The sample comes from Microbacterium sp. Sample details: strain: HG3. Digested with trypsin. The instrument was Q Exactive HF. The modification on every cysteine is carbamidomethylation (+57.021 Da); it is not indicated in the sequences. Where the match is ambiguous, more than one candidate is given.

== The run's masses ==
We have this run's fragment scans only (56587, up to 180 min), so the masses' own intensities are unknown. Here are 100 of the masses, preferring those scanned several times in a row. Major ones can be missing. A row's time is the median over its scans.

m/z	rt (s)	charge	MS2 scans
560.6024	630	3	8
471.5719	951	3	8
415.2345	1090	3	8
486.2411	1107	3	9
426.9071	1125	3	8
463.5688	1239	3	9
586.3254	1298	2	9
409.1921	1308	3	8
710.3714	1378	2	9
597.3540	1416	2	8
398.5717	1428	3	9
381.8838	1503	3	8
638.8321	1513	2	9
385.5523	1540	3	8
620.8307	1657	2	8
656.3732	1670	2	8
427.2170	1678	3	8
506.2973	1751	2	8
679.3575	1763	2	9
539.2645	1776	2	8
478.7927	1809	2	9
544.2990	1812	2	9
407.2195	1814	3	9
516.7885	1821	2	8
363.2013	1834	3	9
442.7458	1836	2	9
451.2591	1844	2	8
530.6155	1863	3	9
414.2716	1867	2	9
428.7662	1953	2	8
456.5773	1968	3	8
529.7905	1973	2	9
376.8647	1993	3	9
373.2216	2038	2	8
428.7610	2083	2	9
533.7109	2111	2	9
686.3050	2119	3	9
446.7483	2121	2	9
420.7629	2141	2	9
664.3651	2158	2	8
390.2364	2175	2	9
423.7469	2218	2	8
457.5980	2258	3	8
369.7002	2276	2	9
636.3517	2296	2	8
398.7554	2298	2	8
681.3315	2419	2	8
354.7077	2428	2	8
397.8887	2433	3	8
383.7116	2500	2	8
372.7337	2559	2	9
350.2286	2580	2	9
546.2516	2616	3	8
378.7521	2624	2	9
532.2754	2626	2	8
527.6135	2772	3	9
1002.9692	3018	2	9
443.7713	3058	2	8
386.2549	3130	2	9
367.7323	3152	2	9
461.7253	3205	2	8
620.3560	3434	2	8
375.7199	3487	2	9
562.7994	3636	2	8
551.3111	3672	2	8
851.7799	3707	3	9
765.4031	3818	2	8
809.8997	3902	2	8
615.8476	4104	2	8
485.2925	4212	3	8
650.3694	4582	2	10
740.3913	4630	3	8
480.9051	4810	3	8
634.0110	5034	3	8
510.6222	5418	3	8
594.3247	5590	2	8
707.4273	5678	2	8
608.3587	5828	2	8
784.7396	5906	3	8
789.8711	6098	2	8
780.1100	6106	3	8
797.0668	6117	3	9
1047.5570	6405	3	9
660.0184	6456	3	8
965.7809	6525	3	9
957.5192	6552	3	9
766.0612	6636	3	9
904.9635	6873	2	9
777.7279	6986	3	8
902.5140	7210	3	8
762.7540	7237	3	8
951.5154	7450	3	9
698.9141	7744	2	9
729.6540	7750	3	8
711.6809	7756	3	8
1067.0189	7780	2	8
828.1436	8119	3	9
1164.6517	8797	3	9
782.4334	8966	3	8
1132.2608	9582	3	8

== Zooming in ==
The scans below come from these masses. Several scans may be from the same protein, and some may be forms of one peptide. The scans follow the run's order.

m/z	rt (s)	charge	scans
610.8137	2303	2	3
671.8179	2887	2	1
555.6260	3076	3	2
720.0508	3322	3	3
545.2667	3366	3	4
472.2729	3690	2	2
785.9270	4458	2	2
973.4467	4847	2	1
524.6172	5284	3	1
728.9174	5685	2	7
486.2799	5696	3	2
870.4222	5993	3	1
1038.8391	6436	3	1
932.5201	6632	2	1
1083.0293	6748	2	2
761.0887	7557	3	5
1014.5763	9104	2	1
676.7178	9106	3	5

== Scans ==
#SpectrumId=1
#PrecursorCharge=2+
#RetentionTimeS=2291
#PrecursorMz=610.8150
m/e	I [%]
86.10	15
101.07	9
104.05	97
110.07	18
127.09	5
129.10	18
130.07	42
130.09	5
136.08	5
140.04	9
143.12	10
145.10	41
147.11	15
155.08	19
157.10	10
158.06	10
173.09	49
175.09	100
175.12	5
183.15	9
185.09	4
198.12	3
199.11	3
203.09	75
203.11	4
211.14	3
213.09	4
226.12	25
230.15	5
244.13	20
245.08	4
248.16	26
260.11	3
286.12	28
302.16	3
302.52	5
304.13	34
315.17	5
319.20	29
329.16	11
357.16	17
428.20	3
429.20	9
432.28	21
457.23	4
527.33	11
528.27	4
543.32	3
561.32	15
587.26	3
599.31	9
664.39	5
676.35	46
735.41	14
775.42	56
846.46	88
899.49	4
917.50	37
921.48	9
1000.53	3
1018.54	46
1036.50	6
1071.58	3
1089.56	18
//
Fragment matches: a2 175.09 | imm(M) 104.05 | y8 846.46 | b2 203.09 | y7 775.42 | int AT 173.09 | y6 676.35 | y10 1018.54 | int AT-CO 145.10 | y9 917.50 | b3 304.13 | y3 319.20 | b3-H2O 286.12 | y2 248.16 | int ATA-H2O 226.12 | y4 432.28 | int ATA 244.13 | int AT-H2O 155.08 | y1-H2O 129.10 | b4-H2O 357.16 | y1 147.11 | y5 561.32 | imm(L/I) 86.10 | int DELA 429.20 | int ATAA 315.17 | y1-NH3 130.09 | y2-H2O 230.15 | int VDEL 457.23 | y9-H2O 899.49 | int DE 245.08 | y10-H2O 1000.53 | y5-H2O 543.32 | y11-H2O 1071.58 | b5-H2O 428.20
Rank 1: MATAAVDELATK (confidence 0.99)

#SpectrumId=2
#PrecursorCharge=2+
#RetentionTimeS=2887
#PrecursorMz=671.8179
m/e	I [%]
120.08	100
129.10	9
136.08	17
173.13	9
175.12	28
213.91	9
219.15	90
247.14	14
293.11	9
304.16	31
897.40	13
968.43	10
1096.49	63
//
Fragment matches: imm(F) 120.08 | a2 219.15 | y10 1096.49 | b3 304.16 | y1 175.12 | imm(Y) 136.08 | b2 247.14 | y7 897.40 | y8 968.43
Rank 1: FVGAASN(deam)YIDER (confidence 0.80)
Protein: Cytochrome bc1 complex cytochrome b subunit (F6W70_10200, A0AAD3X5L8, Microbacterium maritypicum), if the peptide is right

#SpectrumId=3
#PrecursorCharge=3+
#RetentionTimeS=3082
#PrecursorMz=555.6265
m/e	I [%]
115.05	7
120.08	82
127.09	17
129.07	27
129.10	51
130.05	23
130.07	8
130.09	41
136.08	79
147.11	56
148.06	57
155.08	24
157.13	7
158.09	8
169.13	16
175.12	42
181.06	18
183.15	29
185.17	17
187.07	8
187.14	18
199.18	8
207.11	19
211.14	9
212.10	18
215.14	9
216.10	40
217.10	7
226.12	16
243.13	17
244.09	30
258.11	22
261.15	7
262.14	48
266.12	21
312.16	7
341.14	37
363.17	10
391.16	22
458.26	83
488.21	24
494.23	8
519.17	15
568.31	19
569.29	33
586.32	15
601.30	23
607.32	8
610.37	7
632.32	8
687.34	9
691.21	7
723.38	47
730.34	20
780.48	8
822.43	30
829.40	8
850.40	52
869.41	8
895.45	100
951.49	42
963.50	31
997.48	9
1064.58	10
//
Fragment matches: y4 458.26 | imm(F) 120.08 | y1 147.11 | y1-H2O 129.10 | y2 262.14 | y6 723.38 | y8 951.49 | y1-NH3 130.09 | int PGGE 341.14 | y5-NH3 569.29 | int GGE 244.09 | a2 183.15 | int PGGEF 488.21 | b6 601.30 | int GGEF 391.16 | y5-H2O 568.31 | int PGG 212.10 | y5 586.32 | y9 1064.58 | b2 211.14 | int EVHQ 494.23 | int PVD 312.16
Rank 1: LPGGEFIEVHQPVDK (confidence 0.99)
Protein: Cytochrome bc1 complex cytochrome b subunit (F6W70_10200, A0AAD3X5L8, Microbacterium maritypicum)

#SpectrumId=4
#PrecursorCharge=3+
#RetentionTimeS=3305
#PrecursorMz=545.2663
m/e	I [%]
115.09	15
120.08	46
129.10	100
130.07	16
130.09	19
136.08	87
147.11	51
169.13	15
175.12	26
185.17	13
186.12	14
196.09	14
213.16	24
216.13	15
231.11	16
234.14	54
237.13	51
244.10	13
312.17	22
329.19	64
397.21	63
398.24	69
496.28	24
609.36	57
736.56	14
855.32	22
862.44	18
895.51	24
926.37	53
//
Fragment matches: y1-H2O 129.10 | imm(Y) 136.08 | y3 397.21 | y5 609.36 | y2 234.14 | b8 926.37 | b2 237.13 | y1 147.11 | int VL 213.16 | y4 496.28 | b7 855.32 | y1-NH3 130.09 | y2-H2O 216.13 | int VL-CO 185.17
Rank 1: VHWSDDDAVLVYSK (confidence 0.99)

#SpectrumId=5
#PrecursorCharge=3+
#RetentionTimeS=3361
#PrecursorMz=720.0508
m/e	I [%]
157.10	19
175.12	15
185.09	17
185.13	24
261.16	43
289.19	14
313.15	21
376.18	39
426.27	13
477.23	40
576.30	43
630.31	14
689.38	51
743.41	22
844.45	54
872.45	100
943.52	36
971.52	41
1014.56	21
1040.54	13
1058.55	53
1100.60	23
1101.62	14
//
Fragment matches: no assignments
Rank 1: unidentified

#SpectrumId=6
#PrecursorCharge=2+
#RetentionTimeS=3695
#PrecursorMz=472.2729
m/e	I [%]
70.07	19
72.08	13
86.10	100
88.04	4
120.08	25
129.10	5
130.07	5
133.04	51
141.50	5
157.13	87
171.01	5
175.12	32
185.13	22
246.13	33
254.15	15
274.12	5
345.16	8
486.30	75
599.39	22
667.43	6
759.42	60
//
Fragment matches: imm(L/I) 86.10 | a2 157.13 | y4 486.30 | y6 759.42 | imm(C(cam)) 133.04 | int LC-CO 246.13 | y1 175.12 | b2 185.13 | y5 599.39 | imm(P) 70.07 | b3 345.16 | int LC 274.12
Rank 1: ALCLPTLR (confidence 0.99)

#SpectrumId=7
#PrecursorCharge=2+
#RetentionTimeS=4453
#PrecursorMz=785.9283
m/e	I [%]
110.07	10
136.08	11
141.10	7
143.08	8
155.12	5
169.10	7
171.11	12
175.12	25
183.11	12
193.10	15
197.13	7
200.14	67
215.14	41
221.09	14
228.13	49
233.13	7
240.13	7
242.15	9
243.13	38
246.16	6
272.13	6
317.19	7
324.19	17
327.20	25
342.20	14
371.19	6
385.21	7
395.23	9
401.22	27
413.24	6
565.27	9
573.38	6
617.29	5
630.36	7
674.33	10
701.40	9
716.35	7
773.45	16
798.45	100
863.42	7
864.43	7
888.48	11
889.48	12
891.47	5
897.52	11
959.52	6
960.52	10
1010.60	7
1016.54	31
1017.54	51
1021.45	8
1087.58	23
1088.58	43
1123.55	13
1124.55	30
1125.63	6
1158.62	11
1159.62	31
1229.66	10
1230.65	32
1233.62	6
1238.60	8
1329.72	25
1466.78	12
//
Fragment matches: a2 215.14 | b2 243.13 | y10 1016.54 | y1 175.12 | y11 1087.58 | b3-H2O 324.19 | y7 773.45 | b3 342.20 | y8 iso1 889.48 | y8 888.48 | y12 1158.62 | y13 1229.66 | b4-H2O 395.23 | int VAA 242.15 | y9 959.52 | b4 413.24 | y2 246.16 | y5 573.38
Rank 1: EIVAAAGADAETLLAR (confidence 0.99)
Looks chimeric with: GYINPYFVTDPER, charge 2, m/z 785.88; its peaks: b2 221.09 | y3 401.22 | y5 617.29 | y6 716.35 | y7 863.42 | y9 1123.55

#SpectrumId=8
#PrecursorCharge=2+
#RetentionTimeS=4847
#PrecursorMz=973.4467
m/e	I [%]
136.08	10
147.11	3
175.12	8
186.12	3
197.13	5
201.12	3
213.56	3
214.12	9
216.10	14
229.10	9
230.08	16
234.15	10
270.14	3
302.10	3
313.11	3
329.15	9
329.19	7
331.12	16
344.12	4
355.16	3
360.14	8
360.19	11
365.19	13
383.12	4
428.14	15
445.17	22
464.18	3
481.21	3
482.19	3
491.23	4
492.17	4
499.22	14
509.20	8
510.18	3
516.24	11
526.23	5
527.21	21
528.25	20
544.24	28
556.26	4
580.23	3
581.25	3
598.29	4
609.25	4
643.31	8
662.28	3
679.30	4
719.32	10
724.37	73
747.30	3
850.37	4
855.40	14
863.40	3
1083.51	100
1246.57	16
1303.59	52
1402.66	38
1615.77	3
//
Fragment matches: y9 1083.51 | y6 724.37 | y11 1303.59 | y12 1402.66 | b5 544.24 | b4 445.17 | b5-NH3 527.21 | y4 528.25 | y10 1246.57 | int ND 230.08 | b3 331.12 | b4-NH3 428.14 | b2 216.10 | y3 365.19 | a5 516.24 | int PVY 360.19 | imm(Y) 136.08 | y2 234.15 | int PMMPVY 719.32 | int NV 214.12 | int PM 229.10 | int DNV 329.15 | b6 643.31 | int PMM 360.14 | b5-H2O 526.23 | int PV 197.13 | int MPVY 491.23 | int PMMPV 556.26 | int NDN 344.12 | int NV-CO 186.12 | b8 863.40 | b3-H2O 313.11 | y14 1615.77 | int VYMS 481.21 | y1 147.11
Rank 1: TNDNVVGYPMMPVYMSK (confidence 0.99)
Protein: Cytochrome bc1 complex cytochrome b subunit (F6W70_10200, A0AAD3X5L8, Microbacterium maritypicum)

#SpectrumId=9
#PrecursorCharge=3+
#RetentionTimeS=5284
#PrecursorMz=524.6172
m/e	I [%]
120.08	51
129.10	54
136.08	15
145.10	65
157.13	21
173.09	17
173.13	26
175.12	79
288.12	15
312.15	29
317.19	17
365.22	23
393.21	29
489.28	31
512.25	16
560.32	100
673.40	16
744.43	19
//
Fragment matches: y6 560.32 | y1 175.12 | a2 145.10 | y5 489.28 | y8 744.43 | b2 173.09 | y7 673.40 | b3 288.12
Rank 1: TADAIAEGVAIATAAAR (confidence 0.99)
Protein: Asparagine synthase (MLI01_29660, A0A4Y4B8D4, Microbacterium maritypicum)

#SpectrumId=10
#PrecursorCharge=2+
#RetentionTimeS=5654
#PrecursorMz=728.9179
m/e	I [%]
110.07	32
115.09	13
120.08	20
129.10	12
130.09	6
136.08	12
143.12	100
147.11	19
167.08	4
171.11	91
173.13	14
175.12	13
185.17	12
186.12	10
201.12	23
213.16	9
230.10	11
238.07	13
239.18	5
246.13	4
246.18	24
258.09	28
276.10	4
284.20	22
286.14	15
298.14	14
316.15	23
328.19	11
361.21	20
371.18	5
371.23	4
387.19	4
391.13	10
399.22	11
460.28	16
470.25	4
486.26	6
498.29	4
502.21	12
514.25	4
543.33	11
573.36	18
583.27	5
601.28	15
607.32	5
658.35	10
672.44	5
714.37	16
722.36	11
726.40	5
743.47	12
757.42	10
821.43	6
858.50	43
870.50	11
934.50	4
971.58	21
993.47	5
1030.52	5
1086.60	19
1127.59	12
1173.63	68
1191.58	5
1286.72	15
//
Fragment matches: a2 143.12 | b2 171.11 | y11 1173.63 | y8 858.50 | y2 246.18 | int IS 201.12 | int ISD 316.15 | b3 284.20 | y9 971.58 | y3 361.21 | y1 147.11 | y10 1086.60 | y5 573.36 | b7 714.37 | y4 460.28 | int DAV 286.14 | y12 1286.72 | int ISD-H2O 298.14 | int IS-CO 173.13 | y7 743.47 | int VI-CO 185.17 | y1-H2O 129.10 | int LVD 328.19 | int IDAV 399.22 | int VI 213.16 | b5 486.26 | y1-NH3 130.09 | b4 371.23
Rank 1: AVISDIDAVLVDVK (confidence 0.99)
Looks chimeric with: VVM(ox)QDFTGVPCIVDLATM(ox)R, charge 3, m/z 728.69; its peaks: y1 175.12 | y5 607.32 | y6 722.36 | y8 934.50 | b9 993.47 | y10 1191.58

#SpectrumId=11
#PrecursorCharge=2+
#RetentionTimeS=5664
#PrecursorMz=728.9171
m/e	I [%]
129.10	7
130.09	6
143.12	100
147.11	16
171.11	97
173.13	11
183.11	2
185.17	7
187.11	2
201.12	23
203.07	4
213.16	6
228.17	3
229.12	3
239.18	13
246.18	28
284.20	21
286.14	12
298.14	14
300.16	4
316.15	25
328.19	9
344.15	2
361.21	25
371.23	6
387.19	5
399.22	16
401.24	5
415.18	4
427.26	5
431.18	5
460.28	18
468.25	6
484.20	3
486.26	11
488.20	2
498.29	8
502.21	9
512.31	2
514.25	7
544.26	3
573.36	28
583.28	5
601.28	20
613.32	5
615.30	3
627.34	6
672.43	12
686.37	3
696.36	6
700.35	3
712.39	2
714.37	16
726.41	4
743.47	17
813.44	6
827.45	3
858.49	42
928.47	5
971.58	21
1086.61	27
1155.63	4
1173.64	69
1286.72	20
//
Same precursor as scan 10 and at about the same time. Shared peaks include scan 10's y4, y5, y7, y8, y9, y10, y11 and y12.
Fragment matches: a2 143.12 | b2 171.11 | y11 1173.64 | y8 858.49 | y2 246.18 | y5 573.36 | y10 1086.61 | y3 361.21 | int ISD 316.15 | int IS 201.12 | b3 284.20 | y9 971.58 | y12 1286.72 | y4 460.28 | y7 743.47 | int IDAV 399.22 | y1 147.11 | b7 714.37 | int ISD-H2O 298.14 | int DAV 286.14 | y6 672.43 | int IS-CO 173.13 | b5 486.26 | int LVD 328.19 | y1-H2O 129.10 | int VI-CO 185.17 | int VI 213.16 | b7-H2O 696.36 | y1-NH3 130.09 | b4 371.23 | b5-H2O 468.25 | int VLVD 427.26 | int SDID 431.18 | int DIDA 415.18 | int IDA 300.16 | y11-H2O 1155.63 | int SD 203.07 | int DI 229.12 | y2-H2O 228.17 | a7 686.37 | int IS-H2O 183.11 | int DID 344.15
Rank 1: AVISDIDAVLVDVK (confidence 0.99)

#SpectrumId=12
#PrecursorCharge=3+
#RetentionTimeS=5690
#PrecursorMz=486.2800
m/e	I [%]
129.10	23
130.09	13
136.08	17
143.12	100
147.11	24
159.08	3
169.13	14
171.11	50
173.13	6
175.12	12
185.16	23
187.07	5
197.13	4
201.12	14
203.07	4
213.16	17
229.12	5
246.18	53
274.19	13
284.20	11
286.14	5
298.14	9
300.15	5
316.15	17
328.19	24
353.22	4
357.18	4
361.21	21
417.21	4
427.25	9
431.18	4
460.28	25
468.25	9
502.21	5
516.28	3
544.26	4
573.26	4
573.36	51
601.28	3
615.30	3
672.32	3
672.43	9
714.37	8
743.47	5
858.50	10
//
The same neutral mass as scan 11, at another charge and at about the same time. The peaks in common include scan 11's y1, y2, y3, y4, y5, y6, y7 and y8.
Fragment matches: a2 143.12 | y2 246.18 | y5 573.36 | b2 171.11 | y4 460.28 | y1 147.11 | int LVD 328.19 | int VI-CO 185.16 | y1-H2O 129.10 | y3 361.21 | int ISD 316.15 | int VI 213.16 | int IS 201.12 | y1-NH3 130.09 | b3 284.20 | y8 858.50 | b5-H2O 468.25 | int ISD-H2O 298.14 | int VLVD 427.25 | y6 672.43 | b7 714.37 | int IS-CO 173.13 | int DAV 286.14 | y7 743.47 | int DA 187.07 | int DI 229.12 | int IDA 300.15 | int SDID 431.18 | b4-H2O 353.22 | int SD 203.07 | int DA-CO 159.08
Rank 1: AVISDIDAVLVDVK (confidence 0.99)

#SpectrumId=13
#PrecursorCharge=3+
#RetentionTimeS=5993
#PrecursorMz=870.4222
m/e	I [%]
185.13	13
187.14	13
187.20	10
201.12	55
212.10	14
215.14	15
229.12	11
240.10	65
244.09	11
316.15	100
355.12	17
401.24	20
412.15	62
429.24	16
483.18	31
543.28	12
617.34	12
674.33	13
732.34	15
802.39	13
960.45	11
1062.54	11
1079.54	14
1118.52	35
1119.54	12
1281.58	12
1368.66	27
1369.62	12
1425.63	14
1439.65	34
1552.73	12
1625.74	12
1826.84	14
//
Fragment matches: b3 316.15 | b2 201.12 | y10 1118.52 | b4 429.24 | y6 732.34 | y13 1425.63 | y11 1281.58 | y15 1625.74 | y8 960.45
Rank 1: SLDIVQQAESLGSYGTDIAAHYDR (confidence 0.90)
Protein: DNA repair protein RecO (recO, A0ACD4BA17, Microbacterium maritypicum)
Looks chimeric with: EQDGAVTLIELACETDFVAKNER, charge 3, m/z 870.09; its peaks: y5 617.34 | y9 1079.54 | y12 1439.65 | y13 1552.73

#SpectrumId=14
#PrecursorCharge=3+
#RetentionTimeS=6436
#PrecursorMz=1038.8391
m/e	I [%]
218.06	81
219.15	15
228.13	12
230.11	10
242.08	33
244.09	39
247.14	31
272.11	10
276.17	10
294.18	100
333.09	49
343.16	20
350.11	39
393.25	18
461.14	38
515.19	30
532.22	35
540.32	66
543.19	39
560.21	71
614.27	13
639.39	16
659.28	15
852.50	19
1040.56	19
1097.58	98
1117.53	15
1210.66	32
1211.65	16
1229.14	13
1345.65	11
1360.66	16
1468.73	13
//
Fragment matches: y2 294.18 | y10 1097.58 | b2 218.06 | b5 560.21 | y4 540.32 | b3 333.09 | int DQ 244.09 | b5-NH3 543.19 | b4 461.14 | a5 532.22 | y11 1210.66 | int VF 247.14 | int DQV 343.16 | y7 852.50 | y9 1040.56 | y3 393.25 | y5 639.39 | int VF-CO 219.15 | b6 659.28 | y13 1468.73 | int QV 228.13 | y2-H2O 276.17
Rank 1: GCDQVVFLNENRDVEELGGMNVVFVFK (confidence 0.99)

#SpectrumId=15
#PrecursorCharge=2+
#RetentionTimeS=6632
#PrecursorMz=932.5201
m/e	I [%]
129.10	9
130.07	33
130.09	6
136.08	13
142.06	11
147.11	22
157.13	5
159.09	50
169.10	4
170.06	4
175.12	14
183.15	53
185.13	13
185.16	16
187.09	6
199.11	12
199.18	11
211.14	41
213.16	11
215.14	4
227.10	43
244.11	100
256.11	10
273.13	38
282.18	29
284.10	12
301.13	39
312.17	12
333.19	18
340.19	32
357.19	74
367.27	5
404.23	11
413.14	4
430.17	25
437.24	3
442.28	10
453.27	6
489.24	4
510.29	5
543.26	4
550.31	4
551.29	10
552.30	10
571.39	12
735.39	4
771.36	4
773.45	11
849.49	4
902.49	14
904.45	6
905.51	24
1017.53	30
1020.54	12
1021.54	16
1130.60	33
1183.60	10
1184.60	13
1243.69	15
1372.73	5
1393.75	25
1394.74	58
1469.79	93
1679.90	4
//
Fragment matches: y13 1469.79 | y10 1130.60 | int LPE 340.19 | y9 1017.53 | b3 282.18 | y11 1243.69 | y8 902.49 | y1 175.12 | b2 185.13 | y5 571.39 | y7 773.45 | int LPEI 453.27 | y12 1372.73 | a2 157.13 | y13²⁺ 735.39 | y15 1679.90 | int PLPE 437.24
Rank 1: IAPLPEIIDESDLAVLR (confidence 0.90)

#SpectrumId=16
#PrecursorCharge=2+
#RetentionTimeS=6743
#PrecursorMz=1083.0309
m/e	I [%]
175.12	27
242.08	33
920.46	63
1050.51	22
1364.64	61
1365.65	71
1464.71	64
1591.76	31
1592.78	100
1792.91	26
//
Fragment matches: no assignments
Rank 1: none found

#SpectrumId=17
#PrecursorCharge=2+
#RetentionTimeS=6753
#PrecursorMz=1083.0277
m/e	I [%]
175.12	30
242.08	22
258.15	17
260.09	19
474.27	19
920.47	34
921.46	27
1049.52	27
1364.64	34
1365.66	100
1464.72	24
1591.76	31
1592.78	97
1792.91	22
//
Fragment matches: no assignments
Rank 1: no confident match

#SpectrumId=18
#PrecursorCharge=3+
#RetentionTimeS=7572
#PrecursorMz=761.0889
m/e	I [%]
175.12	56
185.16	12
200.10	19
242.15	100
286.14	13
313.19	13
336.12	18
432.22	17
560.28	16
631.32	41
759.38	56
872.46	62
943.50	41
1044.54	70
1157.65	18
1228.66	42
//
Fragment matches: b3 242.15 | y10 1044.54 | y8 872.46 | y7 759.38 | y1 175.12 | y12 1228.66 | y6 631.32 | y9 943.50 | int QA 200.10 | y11 1157.65 | y4 432.22 | y5 560.28 | int AIQ 313.19 | int VAD 286.14
Rank 1: GALVADIVNTVAITAIQAQGAER (confidence 0.98)

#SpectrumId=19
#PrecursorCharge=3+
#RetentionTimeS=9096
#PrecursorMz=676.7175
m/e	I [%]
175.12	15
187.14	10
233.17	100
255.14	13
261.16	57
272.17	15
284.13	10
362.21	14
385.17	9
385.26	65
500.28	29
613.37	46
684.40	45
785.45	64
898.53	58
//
Fragment matches: a2 233.17 | y3 385.26 | y7 785.45 | y8 898.53 | b2 261.16 | y5 613.37 | y6 684.40 | y4 500.28 | y2 272.17 | y1 175.12 | b3 362.21 | y2-NH3 255.14 | int PDA 284.13 | int TPDA 385.17
Rank 1: FITPDAVATTILTALDLPR (confidence 0.99)

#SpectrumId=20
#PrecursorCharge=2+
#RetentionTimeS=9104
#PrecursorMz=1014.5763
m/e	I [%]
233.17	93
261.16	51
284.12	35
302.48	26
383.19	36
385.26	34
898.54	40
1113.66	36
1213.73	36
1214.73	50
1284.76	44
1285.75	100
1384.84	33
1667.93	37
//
The same neutral mass as scan 19, in a different charge state and at about the same time. Recurring here: that scan's b2, y3 and y8.
Fragment matches: a2 233.17 | b2 261.16 | y11 iso1 1214.73 | y12 1284.76 | y8 898.54 | y11 1213.73 | int PDA 284.12 | y3 385.26
Rank 1: FITPDAVATTILTALDLPR (confidence 0.90)

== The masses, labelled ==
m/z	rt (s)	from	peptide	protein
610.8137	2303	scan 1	MATAAVDELATK	-
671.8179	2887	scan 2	FVGAASN(deam)YIDER (uncertain)	Cytochrome bc1 complex cytochrome b subunit (A0AAD3X5L8), if the peptide is right
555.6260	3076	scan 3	LPGGEFIEVHQPVDK	Cytochrome bc1 complex cytochrome b subunit (A0AAD3X5L8)
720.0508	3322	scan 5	not assigned	-
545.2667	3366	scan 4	VHWSDDDAVLVYSK	-
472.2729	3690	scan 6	ALCLPTLR	-
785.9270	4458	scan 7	EIVAAAGADAETLLAR	-
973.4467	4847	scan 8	TNDNVVGYPMMPVYMSK	Cytochrome bc1 complex cytochrome b subunit (A0AAD3X5L8)
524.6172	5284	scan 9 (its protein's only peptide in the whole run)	TADAIAEGVAIATAAAR	Asparagine synthase (A0A4Y4B8D4) (rests on one peptide)
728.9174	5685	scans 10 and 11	AVISDIDAVLVDVK	-
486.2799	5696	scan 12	AVISDIDAVLVDVK	-
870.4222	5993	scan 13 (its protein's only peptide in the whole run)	SLDIVQQAESLGSYGTDIAAHYDR	recO (rests on one peptide)
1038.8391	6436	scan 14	GCDQVVFLNENRDVEELGGMNVVFVFK	-
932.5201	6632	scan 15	IAPLPEIIDESDLAVLR	-
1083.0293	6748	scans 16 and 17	not assigned	-
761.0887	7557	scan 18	GALVADIVNTVAITAIQAQGAER	-
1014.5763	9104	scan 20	FITPDAVATTILTALDLPR	-
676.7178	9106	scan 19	FITPDAVATTILTALDLPR	-

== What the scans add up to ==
- Scans 3 and 8: 2 peptides of Cytochrome bc1 complex cytochrome b subunit (F6W70_10200, A0AAD3X5L8, Microbacterium maritypicum). These scans cover residues 256-272 and 467-481 of its 603 residues. Scan 2 may belong here too.